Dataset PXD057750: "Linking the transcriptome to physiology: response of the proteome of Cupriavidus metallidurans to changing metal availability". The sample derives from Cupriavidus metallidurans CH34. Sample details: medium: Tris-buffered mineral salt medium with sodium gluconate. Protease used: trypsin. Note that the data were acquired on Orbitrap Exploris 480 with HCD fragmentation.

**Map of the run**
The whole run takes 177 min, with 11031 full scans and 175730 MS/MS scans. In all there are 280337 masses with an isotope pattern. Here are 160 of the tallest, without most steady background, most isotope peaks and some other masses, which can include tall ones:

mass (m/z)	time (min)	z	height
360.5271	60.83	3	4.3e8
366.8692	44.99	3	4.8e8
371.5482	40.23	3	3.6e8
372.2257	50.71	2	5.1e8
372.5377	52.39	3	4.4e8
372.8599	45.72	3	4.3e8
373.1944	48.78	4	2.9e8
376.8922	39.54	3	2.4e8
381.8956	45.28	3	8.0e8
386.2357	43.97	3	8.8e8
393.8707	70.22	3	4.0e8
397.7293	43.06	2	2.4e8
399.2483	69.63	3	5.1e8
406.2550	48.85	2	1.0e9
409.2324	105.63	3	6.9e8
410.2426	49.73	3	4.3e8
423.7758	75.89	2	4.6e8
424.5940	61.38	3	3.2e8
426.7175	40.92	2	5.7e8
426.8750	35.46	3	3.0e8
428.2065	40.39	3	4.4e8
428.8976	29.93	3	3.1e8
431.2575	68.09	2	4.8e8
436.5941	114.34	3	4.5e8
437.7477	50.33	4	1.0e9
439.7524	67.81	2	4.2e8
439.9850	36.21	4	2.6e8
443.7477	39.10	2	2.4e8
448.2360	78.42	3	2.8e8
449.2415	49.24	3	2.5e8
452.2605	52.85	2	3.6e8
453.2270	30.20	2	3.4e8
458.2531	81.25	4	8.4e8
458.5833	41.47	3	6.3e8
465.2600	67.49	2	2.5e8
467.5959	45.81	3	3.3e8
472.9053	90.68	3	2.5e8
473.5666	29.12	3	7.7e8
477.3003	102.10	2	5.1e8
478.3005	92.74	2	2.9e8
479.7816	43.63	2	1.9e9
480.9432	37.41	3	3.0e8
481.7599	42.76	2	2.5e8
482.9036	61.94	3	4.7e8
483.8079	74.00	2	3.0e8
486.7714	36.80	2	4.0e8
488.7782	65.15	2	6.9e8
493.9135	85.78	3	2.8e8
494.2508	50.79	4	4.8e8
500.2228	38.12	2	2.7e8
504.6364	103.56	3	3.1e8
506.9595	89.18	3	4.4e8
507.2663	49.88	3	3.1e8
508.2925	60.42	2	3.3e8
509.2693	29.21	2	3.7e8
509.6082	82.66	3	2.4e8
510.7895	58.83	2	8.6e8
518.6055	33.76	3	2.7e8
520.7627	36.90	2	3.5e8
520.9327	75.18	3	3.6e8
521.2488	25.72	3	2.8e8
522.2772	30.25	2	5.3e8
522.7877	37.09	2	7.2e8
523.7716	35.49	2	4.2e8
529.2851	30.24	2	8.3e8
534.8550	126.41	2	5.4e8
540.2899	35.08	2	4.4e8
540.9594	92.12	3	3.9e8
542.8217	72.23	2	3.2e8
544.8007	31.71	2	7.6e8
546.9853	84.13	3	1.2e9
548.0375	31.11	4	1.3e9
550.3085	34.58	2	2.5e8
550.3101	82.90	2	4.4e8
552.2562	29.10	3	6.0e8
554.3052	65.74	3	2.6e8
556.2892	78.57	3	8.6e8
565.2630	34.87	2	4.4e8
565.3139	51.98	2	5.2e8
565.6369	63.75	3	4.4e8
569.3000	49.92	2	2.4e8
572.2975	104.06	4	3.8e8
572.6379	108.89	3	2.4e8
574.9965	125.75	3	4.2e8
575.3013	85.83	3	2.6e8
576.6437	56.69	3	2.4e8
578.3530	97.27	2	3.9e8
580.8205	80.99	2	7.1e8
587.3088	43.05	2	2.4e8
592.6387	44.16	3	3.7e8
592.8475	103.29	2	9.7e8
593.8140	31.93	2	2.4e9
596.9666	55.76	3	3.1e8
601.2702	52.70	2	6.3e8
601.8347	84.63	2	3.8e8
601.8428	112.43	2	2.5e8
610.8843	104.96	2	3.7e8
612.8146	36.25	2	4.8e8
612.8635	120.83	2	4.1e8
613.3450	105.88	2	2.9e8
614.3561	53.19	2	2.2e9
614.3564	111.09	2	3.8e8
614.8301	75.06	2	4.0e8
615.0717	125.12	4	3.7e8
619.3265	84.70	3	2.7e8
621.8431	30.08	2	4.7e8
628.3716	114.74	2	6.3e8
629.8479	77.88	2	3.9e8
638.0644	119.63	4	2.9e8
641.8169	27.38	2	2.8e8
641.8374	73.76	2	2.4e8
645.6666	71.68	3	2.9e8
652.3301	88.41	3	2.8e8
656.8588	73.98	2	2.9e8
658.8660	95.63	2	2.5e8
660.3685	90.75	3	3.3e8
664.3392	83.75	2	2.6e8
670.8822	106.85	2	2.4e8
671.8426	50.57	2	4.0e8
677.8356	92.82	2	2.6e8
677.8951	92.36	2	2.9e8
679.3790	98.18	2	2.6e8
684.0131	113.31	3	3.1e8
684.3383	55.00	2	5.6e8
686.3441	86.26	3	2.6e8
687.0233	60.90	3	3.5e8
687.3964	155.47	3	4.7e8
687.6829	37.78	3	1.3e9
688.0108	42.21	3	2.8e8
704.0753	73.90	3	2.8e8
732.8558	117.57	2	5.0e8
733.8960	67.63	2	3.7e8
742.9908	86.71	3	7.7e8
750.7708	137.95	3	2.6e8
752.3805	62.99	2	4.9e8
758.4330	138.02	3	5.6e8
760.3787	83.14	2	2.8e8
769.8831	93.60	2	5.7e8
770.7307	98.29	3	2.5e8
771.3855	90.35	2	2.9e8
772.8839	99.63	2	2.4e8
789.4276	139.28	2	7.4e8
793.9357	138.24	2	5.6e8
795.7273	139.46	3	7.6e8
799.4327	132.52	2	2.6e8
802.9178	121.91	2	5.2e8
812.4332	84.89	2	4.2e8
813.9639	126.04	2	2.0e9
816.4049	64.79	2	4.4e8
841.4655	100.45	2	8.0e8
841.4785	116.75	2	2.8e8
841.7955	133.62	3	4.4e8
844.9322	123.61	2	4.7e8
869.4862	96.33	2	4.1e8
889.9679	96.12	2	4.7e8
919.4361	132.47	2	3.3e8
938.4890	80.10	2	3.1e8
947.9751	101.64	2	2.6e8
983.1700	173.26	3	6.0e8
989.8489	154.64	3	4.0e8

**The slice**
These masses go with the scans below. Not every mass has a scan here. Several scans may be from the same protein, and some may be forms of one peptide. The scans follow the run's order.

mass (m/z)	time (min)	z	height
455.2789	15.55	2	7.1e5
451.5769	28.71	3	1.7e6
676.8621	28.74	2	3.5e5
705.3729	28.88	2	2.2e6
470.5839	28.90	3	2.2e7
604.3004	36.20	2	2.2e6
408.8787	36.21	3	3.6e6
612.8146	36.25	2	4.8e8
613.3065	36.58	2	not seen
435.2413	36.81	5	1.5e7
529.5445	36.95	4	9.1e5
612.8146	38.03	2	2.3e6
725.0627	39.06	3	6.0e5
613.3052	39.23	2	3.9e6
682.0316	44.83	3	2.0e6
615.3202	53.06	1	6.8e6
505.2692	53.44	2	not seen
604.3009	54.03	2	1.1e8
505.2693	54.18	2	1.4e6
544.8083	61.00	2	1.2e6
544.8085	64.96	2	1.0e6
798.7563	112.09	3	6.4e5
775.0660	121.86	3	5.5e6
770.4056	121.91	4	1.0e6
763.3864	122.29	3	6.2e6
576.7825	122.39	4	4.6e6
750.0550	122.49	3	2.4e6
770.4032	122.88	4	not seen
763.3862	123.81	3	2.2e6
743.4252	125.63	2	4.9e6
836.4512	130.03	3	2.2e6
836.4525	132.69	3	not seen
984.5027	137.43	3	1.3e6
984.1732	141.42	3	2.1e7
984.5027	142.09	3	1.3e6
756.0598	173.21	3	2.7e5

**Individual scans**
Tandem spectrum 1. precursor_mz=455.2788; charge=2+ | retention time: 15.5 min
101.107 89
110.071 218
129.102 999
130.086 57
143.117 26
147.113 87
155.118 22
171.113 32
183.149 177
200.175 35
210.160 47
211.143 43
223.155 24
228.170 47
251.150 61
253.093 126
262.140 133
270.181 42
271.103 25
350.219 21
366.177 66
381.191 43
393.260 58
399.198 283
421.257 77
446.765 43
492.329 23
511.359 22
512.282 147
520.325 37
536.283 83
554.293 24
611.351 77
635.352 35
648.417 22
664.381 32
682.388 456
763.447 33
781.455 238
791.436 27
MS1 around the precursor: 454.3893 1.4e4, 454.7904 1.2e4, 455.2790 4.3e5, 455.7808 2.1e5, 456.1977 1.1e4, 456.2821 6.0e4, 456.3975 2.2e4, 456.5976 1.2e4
Ion assignments: 147.113 y1 +K, 262.140 y2 +D, 399.198 y3 +H, 512.282 y4 +L, 611.351 y5 +V, 682.388 y6 +A, 781.455 y7 +V, 228.170 b2 +KV, 511.359 b5 +AVL, 648.417 b6 +H, 763.447 b7 +D, 129.102 y1-H2O, 130.086 y1-NH3, 381.191 y3-H2O, 664.381 y6-H2O, 210.160 b2-H2O, 211.143 b2-NH3, 101.107 a1, 200.175 a2, 446.765 prec-NH3^2, 143.117 VA-CO internal, 171.113 VA internal, 223.155 LH-CO internal, 251.150 LH internal, 253.093 HD internal, 270.181 VAV internal, 350.219 VLH internal, 366.177 LHD internal, 421.257 AVLH internal, 110.071 imm(H)
Top hit: KVAVLHDK (99%)

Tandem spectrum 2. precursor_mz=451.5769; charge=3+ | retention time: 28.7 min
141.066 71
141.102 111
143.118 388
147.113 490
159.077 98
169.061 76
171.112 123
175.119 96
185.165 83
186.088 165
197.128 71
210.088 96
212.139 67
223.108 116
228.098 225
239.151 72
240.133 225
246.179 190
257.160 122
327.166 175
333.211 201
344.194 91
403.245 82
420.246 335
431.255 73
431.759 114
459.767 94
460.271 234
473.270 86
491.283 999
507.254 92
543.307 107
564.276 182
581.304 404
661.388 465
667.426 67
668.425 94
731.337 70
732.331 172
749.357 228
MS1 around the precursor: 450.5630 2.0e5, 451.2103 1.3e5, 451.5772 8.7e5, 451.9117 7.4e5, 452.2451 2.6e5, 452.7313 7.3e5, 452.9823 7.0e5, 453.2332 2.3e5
Ion assignments: 147.113 y1 +K, 246.179 y2 +V, 333.211 y3 +S, 420.246 y4 +S, 491.283 y5 +A, 661.388 y7 +GI, 257.160 b2 +KQ, 344.194 b3 +S, 507.254 b4 +Y, 564.276 b5 +G, 749.357 b7 +QG, 473.270 y5-H2O, 239.151 b2-H2O, 240.133 b2-NH3, 327.166 b3-NH3, 731.337 b7-H2O, 732.331 b7-NH3, 141.066 AS-H2O internal, 143.118 GI-CO internal, 159.077 AS internal, 171.112 GI internal, 186.088 GQ internal
Top hit: KQSYGQGIASSVK (99%)

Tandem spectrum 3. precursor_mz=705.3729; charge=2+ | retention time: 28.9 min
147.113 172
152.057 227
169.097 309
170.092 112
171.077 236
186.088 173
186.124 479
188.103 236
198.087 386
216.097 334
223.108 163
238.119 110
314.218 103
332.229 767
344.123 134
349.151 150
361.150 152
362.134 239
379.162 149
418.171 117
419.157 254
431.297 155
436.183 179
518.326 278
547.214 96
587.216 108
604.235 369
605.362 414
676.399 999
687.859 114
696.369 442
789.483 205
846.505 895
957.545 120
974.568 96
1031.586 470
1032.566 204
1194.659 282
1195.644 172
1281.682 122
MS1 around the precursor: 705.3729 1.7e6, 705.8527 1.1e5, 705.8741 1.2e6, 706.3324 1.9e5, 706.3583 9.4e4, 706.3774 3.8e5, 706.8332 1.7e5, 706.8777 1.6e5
Ion assignments: 147.113 y1 +K, 332.229 y2 +K[+57.0215], 431.297 y3 +V, 518.326 y4 +S, 605.362 y5 +S, 676.399 y6 +A, 789.483 y7 +I, 846.505 y8 +G, 974.568 y9 +Q, 1031.586 y10 +G, 1194.659 y11 +Y, 1281.682 y12 +S, 216.097 b2 +QS, 379.162 b3 +Y, 436.183 b4 +G, 314.218 y2-H2O, 957.545 y9-NH3, 198.087 b2-H2O, 361.150 b3-H2O, 362.134 b3-NH3, 418.171 b4-H2O, 419.157 b4-NH3, 547.214 b5-NH3, 604.235 b6-NH3, 188.103 a2, 696.369 prec-H2O^2, 186.088 GQ internal, 349.151 YGQ internal
Top hit: QSYGQGIASSVK[+57.0215]K (85%) / other (15%)

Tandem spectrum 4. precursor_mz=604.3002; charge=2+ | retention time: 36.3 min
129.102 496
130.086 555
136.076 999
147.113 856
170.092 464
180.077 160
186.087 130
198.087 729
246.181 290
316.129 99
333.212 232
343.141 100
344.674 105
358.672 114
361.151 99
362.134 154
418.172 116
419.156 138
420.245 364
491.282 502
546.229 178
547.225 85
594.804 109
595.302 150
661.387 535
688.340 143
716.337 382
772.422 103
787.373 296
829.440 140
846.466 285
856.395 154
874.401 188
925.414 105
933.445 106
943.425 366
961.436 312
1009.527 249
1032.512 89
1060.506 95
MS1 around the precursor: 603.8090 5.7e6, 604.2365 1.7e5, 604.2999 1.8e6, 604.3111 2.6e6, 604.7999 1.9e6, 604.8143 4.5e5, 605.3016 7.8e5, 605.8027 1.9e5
Against scan 2, this peptide measures about 145.12 Da lighter. The peaks in common include that scan's y1, y2, y3, y4, y5 and y7. Shifted by that mass: that scan's b4 to 362.134 (b3 here), b5 to 419.156 (b4 here).
Ion assignments: 147.113 y1 +K, 246.181 y2 +V, 333.212 y3 +S, 420.245 y4 +S, 491.282 y5 +A, 661.387 y7 +GI, 846.466 y9 +GQ, 1009.527 y10 +Y, 362.134 b3 +[-17.0265]-QSY, 419.156 b4 +G, 129.102 y1-H2O, 130.086 y1-NH3, 772.422 y8-NH3, 829.440 y9-NH3, 186.087 GQ internal, 136.076 imm(Y)
Top hit: [-17.0265]-QSYGQGIASSVK (99%)

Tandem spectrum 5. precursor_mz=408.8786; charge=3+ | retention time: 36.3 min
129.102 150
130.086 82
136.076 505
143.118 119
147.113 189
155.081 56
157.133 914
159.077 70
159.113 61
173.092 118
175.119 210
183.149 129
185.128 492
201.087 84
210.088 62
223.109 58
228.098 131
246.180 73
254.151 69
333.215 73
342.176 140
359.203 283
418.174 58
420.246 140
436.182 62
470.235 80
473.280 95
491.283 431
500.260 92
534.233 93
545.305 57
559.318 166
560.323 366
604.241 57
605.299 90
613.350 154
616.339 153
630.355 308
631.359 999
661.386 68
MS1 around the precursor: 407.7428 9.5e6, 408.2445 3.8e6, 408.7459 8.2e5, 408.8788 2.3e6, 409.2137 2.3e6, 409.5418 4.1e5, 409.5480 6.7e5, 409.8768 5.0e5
Compared with scan 4, this peptide measures about 17.03 Da heavier. The peaks in common include that scan's y1, y2, y3, y4, y5 and y7. Shifted by that mass: scan 4's b4 to 436.182.
Ion assignments: 147.113 y1 +K, 246.180 y2 +V, 333.215 y3 +S, 420.246 y4 +S, 491.283 y5 +A, 661.386 y7 +GI, 436.182 b4, 129.102 y1-H2O, 130.086 y1-NH3, 418.174 b4-H2O, 604.241 b6-NH3, 136.076 imm(Y)
Top hit: QSYGQGIASSVK (99%)

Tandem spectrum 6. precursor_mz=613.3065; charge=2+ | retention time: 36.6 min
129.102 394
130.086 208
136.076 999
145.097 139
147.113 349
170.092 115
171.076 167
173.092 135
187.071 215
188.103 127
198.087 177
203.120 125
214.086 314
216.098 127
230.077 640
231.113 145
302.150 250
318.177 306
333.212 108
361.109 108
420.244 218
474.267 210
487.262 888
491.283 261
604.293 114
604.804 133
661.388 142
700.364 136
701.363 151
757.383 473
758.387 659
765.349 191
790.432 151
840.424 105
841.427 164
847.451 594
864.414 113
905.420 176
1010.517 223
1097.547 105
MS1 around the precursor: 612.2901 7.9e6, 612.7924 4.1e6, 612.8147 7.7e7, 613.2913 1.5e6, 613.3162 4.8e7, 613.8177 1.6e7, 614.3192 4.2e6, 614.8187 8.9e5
Against scan 5, the neutral mass is about 0.98 Da heavier. Recurring here: that scan's y1, y3, y4, y5 and y7.
Ion assignments: 147.113 y1 +K, 333.212 y3 +SV, 420.244 y4 +S, 491.283 y5 +A, 661.388 y7 +GI, 790.432 y8 +Q[+0.9840], 847.451 y9 +G, 1010.517 y10 +Y, 1097.547 y11 +S, 216.098 b2 +QS, 129.102 y1-H2O, 130.086 y1-NH3, 198.087 b2-H2O, 188.103 a2, 136.076 imm(Y)
Top hit: QSYGQ[+0.9840]GIASSVK (99%)

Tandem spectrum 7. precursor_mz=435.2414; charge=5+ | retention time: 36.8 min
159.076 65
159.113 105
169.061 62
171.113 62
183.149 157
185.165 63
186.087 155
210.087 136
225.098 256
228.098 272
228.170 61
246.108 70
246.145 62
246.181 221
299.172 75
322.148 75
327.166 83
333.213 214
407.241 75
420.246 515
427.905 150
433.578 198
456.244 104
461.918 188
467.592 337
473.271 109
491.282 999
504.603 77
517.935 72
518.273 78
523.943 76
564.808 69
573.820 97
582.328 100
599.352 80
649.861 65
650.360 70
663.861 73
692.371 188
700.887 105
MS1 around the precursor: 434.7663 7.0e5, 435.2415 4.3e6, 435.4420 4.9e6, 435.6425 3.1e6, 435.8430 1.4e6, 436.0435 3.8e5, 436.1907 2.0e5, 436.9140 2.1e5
Ion assignments: 246.181 y2 +VK, 333.213 y3 +S, 420.246 y4 +S, 491.282 y5 +A, 246.145 y5^2, 228.170 b2 +KV, 582.328 b10^2, 663.861 b11^2 +Y, 692.371 b12^2 +G, 461.918 b12^3, 504.603 b13^3 +Q, 473.271 y5-H2O, 573.820 b10-NH3^2, 159.076 AS internal, 171.113 VA internal, 186.087 GQ internal, 228.098 ASS-H2O internal, 246.108 ASS internal, 299.172 QGI internal
Top hit: KVAVLHDK[+57.0215]QSYGQGIASSVK (20%) / KVAVLH[+57.0215]DKQSYGQGIASSVK (5%) / K[+57.0215]VAVLHDKQSYGQGIASSVK (5%) / other (70%)
The site of the modification is ambiguous.

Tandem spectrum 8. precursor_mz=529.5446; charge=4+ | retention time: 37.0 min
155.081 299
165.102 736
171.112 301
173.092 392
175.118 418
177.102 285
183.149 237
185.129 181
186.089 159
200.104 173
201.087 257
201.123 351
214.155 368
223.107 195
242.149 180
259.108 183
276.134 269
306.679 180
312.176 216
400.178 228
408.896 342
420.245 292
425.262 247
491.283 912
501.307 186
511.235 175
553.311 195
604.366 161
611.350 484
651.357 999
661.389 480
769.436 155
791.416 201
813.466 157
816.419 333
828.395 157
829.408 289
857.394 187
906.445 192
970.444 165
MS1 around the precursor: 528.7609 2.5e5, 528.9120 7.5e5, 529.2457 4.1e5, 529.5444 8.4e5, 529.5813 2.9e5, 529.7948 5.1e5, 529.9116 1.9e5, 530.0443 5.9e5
Relative to scan 2, this peptide measures about 762.44 Da heavier. Shared peaks include that scan's y4, y5 and y7.
Ion assignments: 420.245 y4, 491.283 y5 +A, 604.366 y6 +I, 661.389 y7 +G, 501.307 b9-H2O^2
Top hit: KVAVLHDKQSYGQGIASSVK (60%) / other (40%)

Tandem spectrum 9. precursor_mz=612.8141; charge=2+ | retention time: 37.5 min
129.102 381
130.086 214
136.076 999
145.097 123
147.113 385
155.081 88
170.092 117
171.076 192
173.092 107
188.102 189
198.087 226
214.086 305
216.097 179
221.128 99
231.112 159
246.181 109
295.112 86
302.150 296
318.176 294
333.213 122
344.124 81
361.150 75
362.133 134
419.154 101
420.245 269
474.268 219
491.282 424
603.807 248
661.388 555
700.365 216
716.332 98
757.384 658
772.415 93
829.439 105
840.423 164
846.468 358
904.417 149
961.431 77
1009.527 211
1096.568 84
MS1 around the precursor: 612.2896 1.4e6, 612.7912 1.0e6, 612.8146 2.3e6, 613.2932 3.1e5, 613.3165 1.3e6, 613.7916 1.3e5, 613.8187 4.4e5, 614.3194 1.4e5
The same neutral mass as scan 5, in a different charge state. Shared peaks include that scan's y1, y2, y3, y4, y5 and y7.
Ion assignments: 147.113 y1 +K, 246.181 y2 +V, 333.213 y3 +S, 420.245 y4 +S, 491.282 y5 +A, 661.388 y7 +GI, 846.468 y9 +GQ, 1009.527 y10 +Y, 1096.568 y11 +S, 216.097 b2 +QS, 129.102 y1-H2O, 130.086 y1-NH3, 772.415 y8-NH3, 829.439 y9-NH3, 198.087 b2-H2O, 361.150 b3-H2O, 362.133 b3-NH3, 419.154 b4-NH3, 716.332 b7-H2O, 961.431 b10-H2O, 188.102 a2, 603.807 prec-H2O^2, 136.076 imm(Y)
Top hit: QSYGQGIASSVK (99%)
Probably mixed in: ATFM[+15.9949]GPEGVGNK/2 at m/z 612.29, with 173.092 b2, 318.176 y3, 474.268 y5, 700.365 y7, 757.384 y8, 904.417 y9

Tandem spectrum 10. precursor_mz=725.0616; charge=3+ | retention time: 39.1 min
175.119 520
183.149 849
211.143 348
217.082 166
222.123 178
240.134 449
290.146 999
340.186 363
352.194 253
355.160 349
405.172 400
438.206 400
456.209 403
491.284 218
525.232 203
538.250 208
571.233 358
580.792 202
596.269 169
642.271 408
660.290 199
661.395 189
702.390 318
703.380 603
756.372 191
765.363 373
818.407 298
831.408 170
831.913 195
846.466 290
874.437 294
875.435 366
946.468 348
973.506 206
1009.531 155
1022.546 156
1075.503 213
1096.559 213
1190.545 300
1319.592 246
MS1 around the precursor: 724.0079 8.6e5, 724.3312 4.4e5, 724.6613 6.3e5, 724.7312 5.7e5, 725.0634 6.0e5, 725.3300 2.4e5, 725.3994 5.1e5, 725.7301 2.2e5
Ion assignments: 491.284 y5, 661.395 y7 +GI, 846.466 y9 +GQ, 1009.531 y10 +Y, 1096.559 y11 +S, 831.913 y15^2, 973.506 y18^2 +AVL, 211.143 b2-NH3
Top hit: KVAVLHDK[+58.0055]QSYGQGIASSVK (35%) / other (65%)

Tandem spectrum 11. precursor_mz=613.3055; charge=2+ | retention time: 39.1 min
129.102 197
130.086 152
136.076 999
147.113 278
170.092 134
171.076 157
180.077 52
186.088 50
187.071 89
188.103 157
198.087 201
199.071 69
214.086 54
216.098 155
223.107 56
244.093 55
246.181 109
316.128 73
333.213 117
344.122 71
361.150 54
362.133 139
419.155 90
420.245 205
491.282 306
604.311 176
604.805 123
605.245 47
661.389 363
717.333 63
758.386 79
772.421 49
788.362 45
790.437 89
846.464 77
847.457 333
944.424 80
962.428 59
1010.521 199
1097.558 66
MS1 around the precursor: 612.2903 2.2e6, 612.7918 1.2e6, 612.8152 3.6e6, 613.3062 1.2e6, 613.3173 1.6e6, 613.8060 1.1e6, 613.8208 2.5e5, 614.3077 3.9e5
Same precursor as scan 6, but 3 min later. Shared peaks include that scan's y1, y3, y4, y5, y7, y8, y9 and y10.
Ion assignments: 147.113 y1 +K, 246.181 y2 +V, 333.213 y3 +S, 420.245 y4 +S, 491.282 y5 +A, 661.389 y7 +GI, 790.437 y8 +Q[+0.9840], 847.457 y9 +G, 1010.521 y10 +Y, 216.098 b2 +QS, 129.102 y1-H2O, 130.086 y1-NH3, 772.421 y8-H2O, 198.087 b2-H2O, 199.071 b2-NH3, 361.150 b3-H2O, 362.133 b3-NH3, 419.155 b4-NH3, 788.362 b8-H2O, 962.428 b10-H2O, 188.103 a2, 187.071 GQ[+0.9840] internal, 244.093 GQ[+0.9840]G internal, 136.076 imm(Y)
Top hit: QSYGQ[+0.9840]GIASSVK (99%)

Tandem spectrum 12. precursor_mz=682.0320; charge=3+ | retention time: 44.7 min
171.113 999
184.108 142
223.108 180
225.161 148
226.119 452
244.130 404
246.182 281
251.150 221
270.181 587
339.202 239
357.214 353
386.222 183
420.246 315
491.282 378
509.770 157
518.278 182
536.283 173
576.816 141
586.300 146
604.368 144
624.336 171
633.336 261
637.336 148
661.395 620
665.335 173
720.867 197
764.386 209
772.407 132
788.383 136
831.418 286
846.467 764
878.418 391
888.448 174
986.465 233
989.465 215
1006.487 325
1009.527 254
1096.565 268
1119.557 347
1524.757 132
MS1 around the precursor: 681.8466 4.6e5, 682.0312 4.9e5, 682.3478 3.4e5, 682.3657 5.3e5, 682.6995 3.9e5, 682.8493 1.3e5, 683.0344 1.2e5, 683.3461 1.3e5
Compared with scan 2, this peptide measures about 691.37 Da heavier. Recurring here: scan 2's y2, y4, y5 and y7.
Ion assignments: 246.182 y2 +VK, 420.246 y4 +SS, 491.282 y5 +A, 604.368 y6 +I, 661.395 y7 +G, 846.467 y9 +GQ, 1009.527 y10 +Y, 1096.565 y11 +S, 1524.757 y14 +DK[+57.0215]Q, 831.418 y15^2 +H, 171.113 b2 +VA, 270.181 b3 +V, 518.278 b9^2, 720.867 b13^2, 386.222 y8-H2O^2, 509.770 b9-NH3^2, 251.150 LH internal
Top hit: VAVLHDK[+57.0215]QSYGQGIASSVK (60%) / VAVLH[+57.0215]DKQSYGQGIASSVK (10%) / other (30%)
The site of the modification is ambiguous.

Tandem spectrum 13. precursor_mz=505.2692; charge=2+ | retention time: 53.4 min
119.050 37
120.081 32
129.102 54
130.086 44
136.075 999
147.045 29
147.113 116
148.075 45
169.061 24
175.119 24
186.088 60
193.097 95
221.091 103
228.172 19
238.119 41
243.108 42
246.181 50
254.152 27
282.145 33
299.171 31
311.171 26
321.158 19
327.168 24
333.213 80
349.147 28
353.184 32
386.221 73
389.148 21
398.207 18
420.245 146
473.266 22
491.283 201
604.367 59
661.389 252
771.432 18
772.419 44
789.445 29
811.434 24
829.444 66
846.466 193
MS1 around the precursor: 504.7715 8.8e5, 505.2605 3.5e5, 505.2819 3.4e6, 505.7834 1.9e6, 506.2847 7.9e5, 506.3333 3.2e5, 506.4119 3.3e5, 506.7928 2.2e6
Relative to scan 9, the neutral mass is about 215.09 Da lighter. The peaks in common include that scan's y1, y2, y3, y4, y5, y7 and y9.
Ion assignments: 147.113 y1 +K, 246.181 y2 +V, 333.213 y3 +S, 420.245 y4 +S, 491.283 y5 +A, 604.367 y6 +I, 661.389 y7 +G, 789.445 y8 +Q, 846.466 y9 +G, 221.091 b2 +YG, 349.147 b3 +Q, 129.102 y1-H2O, 130.086 y1-NH3, 228.172 y2-H2O, 771.432 y8-H2O, 772.419 y8-NH3, 386.221 y8-H2O^2, 829.444 y9-NH3, 389.148 b4-NH3, 193.097 a2, 321.158 a3, 186.088 GQ internal, 243.108 GQG internal, 299.171 QGI internal, 136.075 imm(Y)
Top hit: YGQGIASSVK (99%)

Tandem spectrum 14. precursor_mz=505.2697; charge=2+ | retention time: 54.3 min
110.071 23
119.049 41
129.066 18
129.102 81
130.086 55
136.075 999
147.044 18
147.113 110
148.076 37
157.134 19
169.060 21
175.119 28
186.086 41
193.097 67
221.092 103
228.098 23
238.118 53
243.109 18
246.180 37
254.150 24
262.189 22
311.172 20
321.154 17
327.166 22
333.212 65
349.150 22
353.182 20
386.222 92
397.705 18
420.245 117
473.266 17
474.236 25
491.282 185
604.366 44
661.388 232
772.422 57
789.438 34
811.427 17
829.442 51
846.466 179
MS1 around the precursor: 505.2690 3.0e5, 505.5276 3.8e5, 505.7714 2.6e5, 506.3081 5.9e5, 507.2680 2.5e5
The same precursor as scan 13. Recurring here: that scan's y2, y3, y4, y5, y6, y7, y8 and y9.
Ion assignments: 147.113 y1 +K, 246.180 y2 +V, 333.212 y3 +S, 420.245 y4 +S, 491.282 y5 +A, 604.366 y6 +I, 661.388 y7 +G, 789.438 y8 +Q, 846.466 y9 +G, 221.092 b2 +YG, 349.150 b3 +Q, 129.102 y1-H2O, 130.086 y1-NH3, 473.266 y5-H2O, 772.422 y8-NH3, 386.222 y8-H2O^2, 829.442 y9-NH3, 193.097 a2, 321.154 a3, 186.086 GQ internal, 243.109 GQG internal, 136.075 imm(Y)
Top hit: YGQGIASSVK (99%)

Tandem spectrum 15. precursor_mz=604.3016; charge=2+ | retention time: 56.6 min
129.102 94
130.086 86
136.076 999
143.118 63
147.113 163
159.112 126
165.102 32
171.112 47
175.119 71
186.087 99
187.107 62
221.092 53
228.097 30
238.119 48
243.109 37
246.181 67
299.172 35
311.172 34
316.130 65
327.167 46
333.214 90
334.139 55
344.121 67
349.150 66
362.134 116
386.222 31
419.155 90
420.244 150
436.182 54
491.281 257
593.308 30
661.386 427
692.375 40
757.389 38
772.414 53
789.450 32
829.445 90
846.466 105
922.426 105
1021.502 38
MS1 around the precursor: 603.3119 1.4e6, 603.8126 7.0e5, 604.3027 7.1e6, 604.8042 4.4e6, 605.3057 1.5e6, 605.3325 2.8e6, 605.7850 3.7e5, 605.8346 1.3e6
Same precursor as scan 4, but 20 min later. The peaks in common include that scan's b4, y1, y2, y3, y4, y5, y7 and y9.
Ion assignments: 147.113 y1 +K, 246.181 y2 +V, 333.214 y3 +S, 420.244 y4 +S, 491.281 y5 +A, 661.386 y7 +GI, 789.450 y8 +Q, 846.466 y9 +G, 362.134 b3 +[-17.0265]-QSY, 419.155 b4 +G, 129.102 y1-H2O, 130.086 y1-NH3, 772.414 y8-NH3, 386.222 y8-H2O^2, 829.445 y9-NH3, 344.121 b3-H2O, 334.139 a3, 143.118 GI-CO internal, 159.112 SV-CO internal, 171.112 GI internal, 186.087 GQ internal, 187.107 SV internal, 221.092 YG internal, 243.109 GQG internal, 299.172 QGI internal, 349.150 YGQ internal, 436.182 SYGQ internal, 136.076 imm(Y)
Top hit: [-17.0265]-QSYGQGIASSVK (99%)

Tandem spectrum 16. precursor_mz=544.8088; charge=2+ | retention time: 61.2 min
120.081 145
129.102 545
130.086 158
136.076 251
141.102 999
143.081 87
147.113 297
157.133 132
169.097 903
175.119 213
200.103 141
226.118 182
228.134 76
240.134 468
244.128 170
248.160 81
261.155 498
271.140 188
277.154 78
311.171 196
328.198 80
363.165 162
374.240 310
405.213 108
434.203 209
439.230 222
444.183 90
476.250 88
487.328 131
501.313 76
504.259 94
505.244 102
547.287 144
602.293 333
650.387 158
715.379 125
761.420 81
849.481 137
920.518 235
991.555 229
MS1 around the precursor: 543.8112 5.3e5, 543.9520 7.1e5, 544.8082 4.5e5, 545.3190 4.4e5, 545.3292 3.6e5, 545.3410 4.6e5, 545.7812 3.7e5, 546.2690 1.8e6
Ion assignments: 147.113 y1 +K, 261.155 y2 +N, 374.240 y3 +I, 487.328 y4 +I, 650.387 y5 +Y, 849.481 y7 +AQ, 920.518 y8 +A, 991.555 y9 +A, 169.097 b2 +PA, 240.134 b3 +A, 311.171 b4 +A, 439.230 b5 +Q, 602.293 b6 +Y, 715.379 b7 +I, 129.102 y1-H2O, 130.086 y1-NH3, 244.128 y2-NH3, 761.420 y6-NH3, 141.102 a2, 143.081 AA internal, 200.103 AQ internal, 228.134 IN internal, 271.140 AAQ internal, 277.154 YI internal, 363.165 AQY internal, 405.213 QYI internal, 434.203 AAQY internal, 476.250 AQYI internal, 136.076 imm(Y)
Top hit: PAAAQYIINK (99%)

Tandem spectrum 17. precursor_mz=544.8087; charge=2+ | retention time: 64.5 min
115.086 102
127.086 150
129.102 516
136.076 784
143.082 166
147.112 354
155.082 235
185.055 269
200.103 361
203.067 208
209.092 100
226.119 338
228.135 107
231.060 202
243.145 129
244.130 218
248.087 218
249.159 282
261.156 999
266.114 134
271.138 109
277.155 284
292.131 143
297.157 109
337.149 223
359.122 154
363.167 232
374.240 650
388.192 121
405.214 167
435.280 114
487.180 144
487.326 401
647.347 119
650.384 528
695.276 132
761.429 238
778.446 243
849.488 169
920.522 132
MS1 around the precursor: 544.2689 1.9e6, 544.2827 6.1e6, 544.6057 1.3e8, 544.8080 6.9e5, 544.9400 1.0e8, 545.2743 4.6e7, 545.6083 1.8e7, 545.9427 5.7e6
Same precursor as scan 16, but 3 min later. The peaks in common include scan 16's y1, y2, y3, y4, y5, y7 and y8.
Ion assignments: 147.112 y1 +K, 261.156 y2 +N, 374.240 y3 +I, 487.326 y4 +I, 650.384 y5 +Y, 778.446 y6 +Q, 849.488 y7 +A, 920.522 y8 +A, 129.102 y1-H2O, 243.145 y2-H2O, 244.130 y2-NH3, 761.429 y6-NH3, 115.086 AA-CO internal, 143.082 AA internal, 200.103 AQ internal, 228.135 IN internal, 249.159 YI-CO internal, 271.138 AAQ internal, 277.155 YI internal, 292.131 QY internal, 363.167 AQY internal, 405.214 QYI internal, 136.076 imm(Y)
Top hit: PAAAQYIINK (99%)

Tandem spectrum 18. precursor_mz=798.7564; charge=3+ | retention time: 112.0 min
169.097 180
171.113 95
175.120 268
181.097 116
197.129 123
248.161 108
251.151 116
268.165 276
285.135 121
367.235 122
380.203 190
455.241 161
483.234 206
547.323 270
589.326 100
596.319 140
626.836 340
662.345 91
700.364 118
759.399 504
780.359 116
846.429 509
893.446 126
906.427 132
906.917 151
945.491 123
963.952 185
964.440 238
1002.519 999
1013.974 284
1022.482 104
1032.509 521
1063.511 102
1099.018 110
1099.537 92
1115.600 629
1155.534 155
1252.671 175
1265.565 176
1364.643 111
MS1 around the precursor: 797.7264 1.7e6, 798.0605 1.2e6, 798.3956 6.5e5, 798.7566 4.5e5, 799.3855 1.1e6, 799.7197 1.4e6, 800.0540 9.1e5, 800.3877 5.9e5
Ion assignments: 248.161 y2 +TK, 1155.534 y11
Top hit: KIPVAVFEGINAGDSDYSAVITK (35%) / TLGLTPDKVTLNTMMAGGGFGRR via the M+1 peak (5%) / other (60%)
The fragments do not clearly separate these candidates.

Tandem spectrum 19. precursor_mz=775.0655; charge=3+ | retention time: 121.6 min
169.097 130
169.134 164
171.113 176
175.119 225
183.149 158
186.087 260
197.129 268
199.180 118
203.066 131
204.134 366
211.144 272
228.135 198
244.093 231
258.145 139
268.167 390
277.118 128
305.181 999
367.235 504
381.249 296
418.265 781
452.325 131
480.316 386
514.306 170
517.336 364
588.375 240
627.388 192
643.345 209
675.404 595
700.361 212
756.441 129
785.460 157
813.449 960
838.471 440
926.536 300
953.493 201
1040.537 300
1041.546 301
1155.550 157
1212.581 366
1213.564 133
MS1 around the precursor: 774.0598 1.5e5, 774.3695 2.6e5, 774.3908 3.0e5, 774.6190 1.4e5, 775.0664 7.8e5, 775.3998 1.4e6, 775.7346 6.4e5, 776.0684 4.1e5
Ion assignments: none made
Top hit: unknown

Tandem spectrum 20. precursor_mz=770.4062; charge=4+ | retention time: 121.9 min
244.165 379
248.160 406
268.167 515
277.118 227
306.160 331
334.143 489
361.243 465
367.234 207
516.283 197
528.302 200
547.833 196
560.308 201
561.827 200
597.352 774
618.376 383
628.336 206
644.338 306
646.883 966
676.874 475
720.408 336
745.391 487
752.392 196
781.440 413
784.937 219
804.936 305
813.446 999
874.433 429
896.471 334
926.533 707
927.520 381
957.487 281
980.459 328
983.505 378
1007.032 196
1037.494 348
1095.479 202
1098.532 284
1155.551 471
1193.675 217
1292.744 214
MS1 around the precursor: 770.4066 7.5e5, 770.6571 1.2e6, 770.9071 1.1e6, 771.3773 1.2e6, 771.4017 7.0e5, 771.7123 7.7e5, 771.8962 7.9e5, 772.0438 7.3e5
Ion assignments: 248.160 y2 +TK, 361.243 y3 +I, 618.376 y6 +SAV, 781.440 y7 +Y, 896.471 y8 +D, 983.505 y9 +S, 1098.532 y10 +D, 1155.551 y11 +G, 628.336 b6, 813.446 b7 +K[+57.0215], 926.533 b8 +I, 561.827 b10^2 +PV, 1193.675 b11 +A, 597.352 b11^2, 1292.744 b12 +V, 646.883 b12^2, 720.408 b13^2 +F, 784.937 b14^2 +E, 306.160 b6-NH3^2, 804.936 b15-NH3^2, 268.167 PVA internal, 277.118 FE internal, 367.234 PVAV internal
Top hit: KDLEAAK[+57.0215]IPVAVFEGINAGDSDYSAVITK (55%) / K[+57.0215]DLEAAKIPVAVFEGINAGDSDYSAVITK (15%) / other (30%)
The site of the modification is ambiguous.

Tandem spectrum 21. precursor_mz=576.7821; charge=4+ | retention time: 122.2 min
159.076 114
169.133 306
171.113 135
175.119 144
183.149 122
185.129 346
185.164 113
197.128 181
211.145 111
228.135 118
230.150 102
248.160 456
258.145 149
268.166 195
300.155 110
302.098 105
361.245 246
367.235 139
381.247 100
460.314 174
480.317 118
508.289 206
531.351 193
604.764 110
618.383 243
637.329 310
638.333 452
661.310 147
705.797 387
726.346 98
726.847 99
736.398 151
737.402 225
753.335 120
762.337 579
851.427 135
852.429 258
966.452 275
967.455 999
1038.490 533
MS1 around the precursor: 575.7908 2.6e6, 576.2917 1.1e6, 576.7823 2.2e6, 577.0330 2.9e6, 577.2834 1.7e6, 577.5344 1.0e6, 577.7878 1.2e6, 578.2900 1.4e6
Ion assignments: 248.160 y2 +TK, 361.245 y3 +I, 460.314 y4 +V, 531.351 y5 +A, 618.383 y6 +S, 211.145 b2 +IP, 381.247 b4 +VA, 480.317 b5 +V, 230.150 y2-H2O, 1038.490 y20-H2O^2, 183.149 a2, 258.145 SAV internal, 268.166 PVA internal, 300.155 EGI internal, 367.235 PVAV internal
Top hit: IPVAVFEGINAGDSDYSAVITK with a calcium ion in place of two protons (+37.947 Da); the site is not settled (40%) / other (60%)

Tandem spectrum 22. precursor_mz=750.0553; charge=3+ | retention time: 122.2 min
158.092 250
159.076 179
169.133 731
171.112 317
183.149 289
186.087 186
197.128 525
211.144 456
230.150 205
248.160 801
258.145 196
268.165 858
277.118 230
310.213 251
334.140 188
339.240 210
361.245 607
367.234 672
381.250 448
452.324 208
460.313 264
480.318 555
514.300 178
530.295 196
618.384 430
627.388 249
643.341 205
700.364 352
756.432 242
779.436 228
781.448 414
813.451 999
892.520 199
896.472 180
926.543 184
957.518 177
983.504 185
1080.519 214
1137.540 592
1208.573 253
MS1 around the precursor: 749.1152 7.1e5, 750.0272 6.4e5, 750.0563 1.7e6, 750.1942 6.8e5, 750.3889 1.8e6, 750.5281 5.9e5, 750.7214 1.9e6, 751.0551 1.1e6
Ion assignments: 248.160 y2 +TK, 361.245 y3 +I, 460.313 y4 +V, 618.384 y6 +SA, 781.448 y7 +Y, 896.472 y8 +D, 983.504 y9 +S, 1080.519 y10 +D[-18.0106], 1137.540 y11 +G, 1208.573 y12 +A, 211.144 b2 +IP, 310.213 b3 +V, 381.250 b4 +A, 480.318 b5 +V, 627.388 b6 +F, 756.432 b7 +E, 813.451 b8 +G, 926.543 b9 +I, 230.150 y2-H2O, 183.149 a2, 452.324 a5, 158.092 NA-CO internal, 159.076 SA internal, 169.133 PV-CO internal, 171.112 VA internal, 186.087 NA internal, 197.128 PV internal, 258.145 SAV internal, 268.165 PVA internal, 277.118 FE internal, 334.140 FEG internal, 367.234 PVAV internal, 514.300 PVAVF internal, 643.341 PVAVFE internal
Top hit: IPVAVFEGINAGD[-18.0106]SDYSAVITK (85%) / other (15%)

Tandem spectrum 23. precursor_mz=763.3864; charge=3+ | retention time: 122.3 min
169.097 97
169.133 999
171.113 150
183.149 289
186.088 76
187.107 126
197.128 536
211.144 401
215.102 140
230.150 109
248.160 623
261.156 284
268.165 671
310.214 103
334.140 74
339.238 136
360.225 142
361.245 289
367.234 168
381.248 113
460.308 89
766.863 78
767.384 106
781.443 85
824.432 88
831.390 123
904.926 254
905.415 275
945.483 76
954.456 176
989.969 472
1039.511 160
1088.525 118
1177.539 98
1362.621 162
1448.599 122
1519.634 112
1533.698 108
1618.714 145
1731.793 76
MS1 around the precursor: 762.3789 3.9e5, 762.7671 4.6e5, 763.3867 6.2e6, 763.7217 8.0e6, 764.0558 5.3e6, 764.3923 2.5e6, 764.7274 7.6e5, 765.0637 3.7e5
Relative to scan 22, this peptide measures about 39.99 Da heavier. Shared peaks include scan 22's b2, b3, b4, y2, y3, y4 and y7. Shifted by that mass: that scan's y11 to 1177.539.
Ion assignments: 248.160 y2 +TK, 361.245 y3 +I, 460.308 y4 +V, 781.443 y7 +YSA, 1177.539 y11, 1362.621 y13 +NA, 766.863 y15^2 +GI, 831.390 y16^2 +E, 904.926 y17^2 +F, 954.456 y18^2 +V, 989.969 y19^2 +A, 1039.511 y20^2 +V, 211.144 b2 +IP, 310.214 b3 +V, 381.248 b4 +A, 230.150 y2-H2O, 183.149 a2, 169.133 PV-CO internal, 171.113 VA internal, 186.088 NA internal, 197.128 PV internal, 268.165 PVA internal, 334.140 FEG internal, 367.234 PVAV internal
Top hit: IPVAVFEGINAGDSDYSAVITK plus a sodium ion in place of a proton (+21.982 Da), site not determined (90%)

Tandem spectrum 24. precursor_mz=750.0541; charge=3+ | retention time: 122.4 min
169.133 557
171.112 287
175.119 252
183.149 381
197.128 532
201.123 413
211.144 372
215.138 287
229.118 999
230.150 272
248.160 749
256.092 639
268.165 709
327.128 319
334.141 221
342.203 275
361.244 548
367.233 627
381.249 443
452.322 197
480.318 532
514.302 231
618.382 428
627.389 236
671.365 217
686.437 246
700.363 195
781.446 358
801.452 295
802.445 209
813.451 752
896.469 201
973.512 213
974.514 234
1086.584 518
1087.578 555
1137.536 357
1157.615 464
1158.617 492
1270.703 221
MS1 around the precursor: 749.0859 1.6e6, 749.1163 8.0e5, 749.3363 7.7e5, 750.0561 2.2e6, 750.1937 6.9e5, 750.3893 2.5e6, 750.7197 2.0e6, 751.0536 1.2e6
Ion assignments: 248.160 y2 +TK, 361.244 y3 +I, 618.382 y6 +SAV, 781.446 y7 +Y, 896.469 y8 +D, 1137.536 y11 +GD[-18.0106]S, 211.144 b2 +IP, 381.249 b4 +VA, 480.318 b5 +V, 627.389 b6 +F, 813.451 b8 +EG, 230.150 y2-H2O, 183.149 a2, 452.322 a5, 268.165 PVA internal, 334.141 FEG internal, 367.233 PVAV internal, 514.302 PVAVF internal
Top hit: IPVAVFEGINAGD[-18.0106]SDYSAVITK (45%) / IPVAVFEGINAGDS[-18.0106]DYSAVITK (40%) / other (15%)
The site of the modification is ambiguous.

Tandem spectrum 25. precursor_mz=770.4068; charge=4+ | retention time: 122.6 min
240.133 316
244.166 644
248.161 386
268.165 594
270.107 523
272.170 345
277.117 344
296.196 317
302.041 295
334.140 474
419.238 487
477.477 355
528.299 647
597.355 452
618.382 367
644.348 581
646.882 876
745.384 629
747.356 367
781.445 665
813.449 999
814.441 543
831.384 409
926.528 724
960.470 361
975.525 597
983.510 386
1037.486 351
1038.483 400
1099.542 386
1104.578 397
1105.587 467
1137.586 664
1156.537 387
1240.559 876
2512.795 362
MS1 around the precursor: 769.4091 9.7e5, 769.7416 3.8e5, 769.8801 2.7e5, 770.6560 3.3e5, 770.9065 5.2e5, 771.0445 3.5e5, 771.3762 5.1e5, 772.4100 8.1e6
Ion assignments: 248.161 y2 +TK, 618.382 y6, 781.445 y7 +Y, 983.510 y9 +SD, 813.449 b7, 926.528 b8 +I, 597.355 b11^2 +PVA, 646.882 b12^2 +V, 747.356 y15-NH3^2, 268.165 PVA internal, 334.140 FEG internal
Top hit: K[+57.0215]DLEAAKIPVAVFEGINAGDSDYSAVITK (15%) / KDLEAAK[+57.0215]IPVAVFEGINAGDSDYSAVITK (15%) / [+57.0215]-KDLEAAKIPVAVFEGINAGDSDYSAVITK (10%) / other (60%)
The site of the modification is ambiguous.

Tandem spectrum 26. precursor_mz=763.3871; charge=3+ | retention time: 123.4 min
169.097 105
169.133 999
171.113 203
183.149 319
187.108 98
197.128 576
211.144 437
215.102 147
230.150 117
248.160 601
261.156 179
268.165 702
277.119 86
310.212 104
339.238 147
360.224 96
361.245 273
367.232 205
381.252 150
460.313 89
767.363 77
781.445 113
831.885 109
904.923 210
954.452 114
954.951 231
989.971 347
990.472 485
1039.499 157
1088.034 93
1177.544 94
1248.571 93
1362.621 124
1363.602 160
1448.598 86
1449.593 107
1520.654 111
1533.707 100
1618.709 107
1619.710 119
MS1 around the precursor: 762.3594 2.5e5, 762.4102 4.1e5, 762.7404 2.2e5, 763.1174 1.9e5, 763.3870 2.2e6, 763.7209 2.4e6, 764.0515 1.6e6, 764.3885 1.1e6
The same precursor as scan 23. Recurring here: scan 23's y4, y7, y11, y13, y17^2, y18^2, y19^2 and y20^2.
Ion assignments: 248.160 y2 +TK, 361.245 y3 +I, 460.313 y4 +V, 781.445 y7 +YSA, 1177.544 y11, 1248.571 y12 +A, 1362.621 y13 +N, 904.923 y17^2, 954.452 y18^2 +V, 989.971 y19^2 +A, 1039.499 y20^2 +V, 1088.034 y21^2 +P, 211.144 b2 +IP, 310.212 b3 +V, 381.252 b4 +A, 230.150 y2-H2O, 183.149 a2, 268.165 PVA internal, 367.232 PVAV internal, 954.951 y18^2 isotope, 990.472 y19^2 isotope
Top hit: IPVAVFEGINAGDSDYSAVITK and a sodium ion in place of a proton (+21.982 Da), position not fixed by the fragments (90%)

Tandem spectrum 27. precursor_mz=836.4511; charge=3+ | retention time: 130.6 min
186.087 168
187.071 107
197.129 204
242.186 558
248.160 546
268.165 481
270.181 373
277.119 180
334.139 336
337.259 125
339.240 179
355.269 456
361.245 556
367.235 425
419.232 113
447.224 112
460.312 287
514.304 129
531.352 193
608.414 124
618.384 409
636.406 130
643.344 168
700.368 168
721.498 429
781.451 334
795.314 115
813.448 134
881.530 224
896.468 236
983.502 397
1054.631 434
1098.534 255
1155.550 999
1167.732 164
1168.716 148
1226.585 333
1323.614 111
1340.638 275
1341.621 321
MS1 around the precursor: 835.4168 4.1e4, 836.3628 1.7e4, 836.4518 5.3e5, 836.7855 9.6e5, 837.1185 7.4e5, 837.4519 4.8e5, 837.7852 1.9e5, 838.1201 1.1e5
Ion assignments: 813.448 b8, 242.186 y2-H2O
Top hit: IPVAVFEGINAGDSDYSAVITKLK (60%) / other (40%)

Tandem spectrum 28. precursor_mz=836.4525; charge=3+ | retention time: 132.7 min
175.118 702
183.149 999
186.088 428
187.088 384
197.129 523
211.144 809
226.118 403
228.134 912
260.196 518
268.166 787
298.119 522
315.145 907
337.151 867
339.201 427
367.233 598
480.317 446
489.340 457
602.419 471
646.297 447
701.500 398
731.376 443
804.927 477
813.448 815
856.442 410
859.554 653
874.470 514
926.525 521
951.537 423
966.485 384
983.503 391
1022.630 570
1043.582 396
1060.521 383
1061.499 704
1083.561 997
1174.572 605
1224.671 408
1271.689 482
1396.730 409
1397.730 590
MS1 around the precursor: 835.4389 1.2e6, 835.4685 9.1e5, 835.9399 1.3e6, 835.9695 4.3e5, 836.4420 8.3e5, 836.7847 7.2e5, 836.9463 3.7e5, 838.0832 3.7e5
Relative to scan 22, the neutral mass is about 259.19 Da heavier. Recurring here: that scan's b2, b5, b8 and b9. Shifted by that mass: that scan's y11 to 1396.730 (y13 here).
Ion assignments: 260.196 y2 +LK, 489.340 y4 +TK, 602.419 y5 +I, 701.500 y6 +V, 859.554 y8 +SA, 1022.630 y9 +Y, 1224.671 y11 +SD, 1396.730 y13 +GD, 211.144 b2 +IP, 480.317 b5 +VAV, 813.448 b8 +FEG, 926.525 b9 +I, 183.149 a2, 268.166 PVA internal, 367.233 PVAV internal, 1397.730 y13 isotope
Top hit: IPVAVFEGINAGDSDYSAVITKLK (99%)

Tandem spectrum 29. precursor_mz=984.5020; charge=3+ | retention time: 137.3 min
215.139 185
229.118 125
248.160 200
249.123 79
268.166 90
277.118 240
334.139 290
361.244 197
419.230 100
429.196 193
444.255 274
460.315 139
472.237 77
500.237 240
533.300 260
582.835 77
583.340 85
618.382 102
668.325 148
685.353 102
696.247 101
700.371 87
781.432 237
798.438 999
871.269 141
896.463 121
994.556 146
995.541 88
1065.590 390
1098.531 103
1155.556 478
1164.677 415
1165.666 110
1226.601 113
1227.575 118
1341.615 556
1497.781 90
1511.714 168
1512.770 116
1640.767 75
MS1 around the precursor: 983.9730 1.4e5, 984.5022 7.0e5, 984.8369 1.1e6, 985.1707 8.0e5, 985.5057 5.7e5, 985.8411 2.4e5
Against scan 26, the neutral mass is about 663.34 Da heavier. The peaks in common include scan 26's y2, y3, y4 and y7.
Ion assignments: 248.160 y2 +TK, 361.244 y3 +I, 460.315 y4 +V, 618.382 y6 +SA, 781.432 y7 +Y, 1098.531 y10 +DSD, 1155.556 y11 +G, 1226.601 y12 +A, 229.118 b2 +DL, 429.196 b4 +EA, 500.237 b5 +A, 896.463 b8 +K[+58.0055]IP, 995.541 b9 +V, 1165.666 b11 +AV, 668.325 b6-H2O, 472.237 a5, 268.166 PVA internal, 334.139 FEG internal
Top hit: DLEAAK[+58.0055]IPVAVFEGINAGDSDYSAVITK (75%) / other (25%)

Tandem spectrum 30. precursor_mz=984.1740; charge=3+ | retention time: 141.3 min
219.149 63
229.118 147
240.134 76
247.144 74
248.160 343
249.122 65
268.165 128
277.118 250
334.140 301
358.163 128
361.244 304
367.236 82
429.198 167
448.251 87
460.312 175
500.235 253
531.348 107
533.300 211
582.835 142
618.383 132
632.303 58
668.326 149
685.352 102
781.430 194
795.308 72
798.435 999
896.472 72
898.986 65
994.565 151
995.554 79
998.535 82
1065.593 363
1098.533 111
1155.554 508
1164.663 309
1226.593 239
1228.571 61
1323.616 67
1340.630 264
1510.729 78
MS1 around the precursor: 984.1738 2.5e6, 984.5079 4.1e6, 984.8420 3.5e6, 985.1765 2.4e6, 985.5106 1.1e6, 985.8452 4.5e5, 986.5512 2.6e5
Compared with scan 26, the neutral mass is about 662.36 Da heavier. Recurring here: that scan's y2, y3 and y4.
Ion assignments: 248.160 y2 +TK, 361.244 y3 +I, 460.312 y4 +V, 531.348 y5 +A, 618.383 y6 +S, 896.472 y8 +DY, 1098.533 y10 +DS, 1155.554 y11 +G, 1226.593 y12 +A, 1340.630 y13 +N, 1510.729 y15 +GI, 229.118 b2 +DL, 358.163 b3 +E, 429.198 b4 +A, 500.235 b5 +A, 685.352 b6 +K[+57.0215], 798.435 b7 +I, 448.251 b8^2 +P, 994.565 b9 +V, 1065.593 b10 +A, 533.300 b10^2, 1164.663 b11 +V, 582.835 b11^2, 1323.616 y13-NH3, 668.326 b6-NH3, 219.149 VF-CO internal, 247.144 VF internal, 249.122 FE-CO internal, 268.165 PVA internal, 277.118 FE internal, 334.140 FEG internal, 367.236 PVAV internal
Top hit: DLEAAK[+57.0215]IPVAVFEGINAGDSDYSAVITK (90%)

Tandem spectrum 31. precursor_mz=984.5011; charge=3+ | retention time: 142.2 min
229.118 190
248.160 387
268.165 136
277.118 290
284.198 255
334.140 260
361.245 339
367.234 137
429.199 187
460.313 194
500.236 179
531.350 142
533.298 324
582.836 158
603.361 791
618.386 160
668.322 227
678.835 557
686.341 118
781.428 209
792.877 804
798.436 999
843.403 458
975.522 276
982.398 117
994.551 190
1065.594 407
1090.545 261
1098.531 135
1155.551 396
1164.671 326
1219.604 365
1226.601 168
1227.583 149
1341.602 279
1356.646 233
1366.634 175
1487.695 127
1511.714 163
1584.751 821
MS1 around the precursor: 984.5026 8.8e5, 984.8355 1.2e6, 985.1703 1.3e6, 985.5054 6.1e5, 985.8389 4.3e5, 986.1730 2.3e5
Ion assignments: 248.160 y2 +TK, 361.245 y3 +I, 460.313 y4 +V, 531.350 y5 +A, 618.386 y6 +S, 1098.531 y10, 1155.551 y11 +G, 1226.601 y12 +A, 229.118 b2 +DL, 429.199 b4 +EA, 500.236 b5 +A, 686.341 b6 +K[+58.0055], 668.322 b6-H2O, 268.165 PVA internal, 284.198 AVI internal, 334.140 FEG internal, 367.234 PVAV internal
Top hit: DLEAAK[+58.0055]IPVAVFEGINAGDSDYSAVITK (40%) / other (60%)

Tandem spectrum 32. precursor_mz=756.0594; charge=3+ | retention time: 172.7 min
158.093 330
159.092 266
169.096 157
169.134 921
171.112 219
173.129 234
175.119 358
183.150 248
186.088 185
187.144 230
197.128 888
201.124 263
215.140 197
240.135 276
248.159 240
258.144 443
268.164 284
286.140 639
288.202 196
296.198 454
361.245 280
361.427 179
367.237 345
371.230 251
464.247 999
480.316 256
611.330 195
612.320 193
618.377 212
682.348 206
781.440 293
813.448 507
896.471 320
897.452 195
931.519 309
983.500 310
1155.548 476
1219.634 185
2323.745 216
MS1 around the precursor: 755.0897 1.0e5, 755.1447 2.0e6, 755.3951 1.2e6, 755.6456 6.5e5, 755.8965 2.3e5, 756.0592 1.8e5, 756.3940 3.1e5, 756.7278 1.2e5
Against scan 22, the neutral mass is about 18.01 Da heavier. Shared peaks include that scan's b5, b8, y2, y3, y6, y7, y8 and y9. Moved by the same mass: scan 22's y11 to 1155.548.
Ion assignments: 248.159 y2 +TK, 361.245 y3 +I, 618.377 y6 +SAV, 781.440 y7 +Y, 896.471 y8 +D, 983.500 y9 +S, 1155.548 y11 +GD, 480.316 b5, 813.448 b8 +FEG, 183.150 a2, 240.135 SAV-H2O internal, 258.144 SAV internal, 268.164 PVA internal, 371.230 SAVI internal
Top hit: IPVAVFEGINAGDSDYSAVITK (90%)

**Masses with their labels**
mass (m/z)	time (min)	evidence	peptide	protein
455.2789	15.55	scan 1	KVAVLHDK	livK1
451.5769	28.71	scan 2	KQSYGQGIASSVK	livK1
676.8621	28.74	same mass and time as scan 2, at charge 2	KQSYGQGIASSVK	livK1
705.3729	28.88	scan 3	QSYGQGIASSVK[+57.0215]K	livK1
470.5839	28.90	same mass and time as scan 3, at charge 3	QSYGQGIASSVK[+57.0215]K	livK1
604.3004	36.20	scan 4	[-17.0265]-QSYGQGIASSVK	livK1
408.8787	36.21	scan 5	QSYGQGIASSVK	livK1
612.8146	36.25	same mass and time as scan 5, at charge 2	QSYGQGIASSVK	livK1
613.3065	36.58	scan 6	QSYGQ[+0.9840]GIASSVK	livK1
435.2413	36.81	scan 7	KVAVLHDK[+57.0215]QSYGQGIASSVK (only a guess)	livK1, if the peptide is right
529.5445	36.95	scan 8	KVAVLHDKQSYGQGIASSVK (uncertain)	livK1, if the peptide is right
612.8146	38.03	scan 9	QSYGQGIASSVK	livK1
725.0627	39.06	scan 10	KVAVLHDK[+58.0055]QSYGQGIASSVK (only a guess)	livK1, if the peptide is right
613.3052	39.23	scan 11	QSYGQ[+0.9840]GIASSVK	livK1
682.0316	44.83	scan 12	VAVLHDK[+57.0215]QSYGQGIASSVK (uncertain)	livK1, if the peptide is right
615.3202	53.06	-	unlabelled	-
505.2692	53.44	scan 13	YGQGIASSVK	livK1
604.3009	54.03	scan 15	[-17.0265]-QSYGQGIASSVK	livK1
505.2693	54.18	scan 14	YGQGIASSVK	livK1
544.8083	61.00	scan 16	PAAAQYIINK	livK1
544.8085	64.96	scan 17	PAAAQYIINK	livK1
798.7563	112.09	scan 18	KIPVAVFEGINAGDSDYSAVITK (only a guess)	livK1, if the peptide is right
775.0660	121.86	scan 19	unlabelled	-
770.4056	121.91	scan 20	KDLEAAK[+57.0215]IPVAVFEGINAGDSDYSAVITK (uncertain)	livK1, if the peptide is right
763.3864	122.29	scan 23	IPVAVFEGINAGDSDYSAVITK + a sodium ion in place of a proton (+21.982 Da) (site open)	livK1
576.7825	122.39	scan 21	IPVAVFEGINAGDSDYSAVITK plus a calcium ion in place of two protons (+37.947 Da), site not determined (only a guess)	livK1, if the peptide is right
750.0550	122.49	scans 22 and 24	IPVAVFEGINAGD[-18.0106]SDYSAVITK	livK1
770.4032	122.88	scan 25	K[+57.0215]DLEAAKIPVAVFEGINAGDSDYSAVITK (only a guess)	livK1, if the peptide is right
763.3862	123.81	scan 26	IPVAVFEGINAGDSDYSAVITK, carrying a sodium ion in place of a proton (+21.982 Da) at an undetermined site	livK1
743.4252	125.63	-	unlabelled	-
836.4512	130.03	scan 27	IPVAVFEGINAGDSDYSAVITKLK (uncertain)	livK1, if the peptide is right
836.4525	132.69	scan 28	IPVAVFEGINAGDSDYSAVITKLK	livK1
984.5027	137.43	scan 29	DLEAAK[+58.0055]IPVAVFEGINAGDSDYSAVITK (uncertain)	livK1, if the peptide is right
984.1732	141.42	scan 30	DLEAAK[+57.0215]IPVAVFEGINAGDSDYSAVITK	livK1
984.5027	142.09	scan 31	DLEAAK[+58.0055]IPVAVFEGINAGDSDYSAVITK (only a guess)	livK1, if the peptide is right
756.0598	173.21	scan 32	IPVAVFEGINAGDSDYSAVITK	livK1

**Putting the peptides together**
- Scans 1, 2, 3, 4, 5, 6, 9, 11, 13, 14, 15, 16, 17, 22, 23, 24, 26, 28, 30 and 32: 9 peptides of Leucine/isoleucine/valine transporter subunit, periplasmic-binding component of ABC superfamily (livK1, Q1LKG9). These scans cover residues 155-164 and 169-219 of its 375 residues. Scans 7, 8, 10, 12, 18, 20, 21, 25, 27, 29 and 31 may belong here too.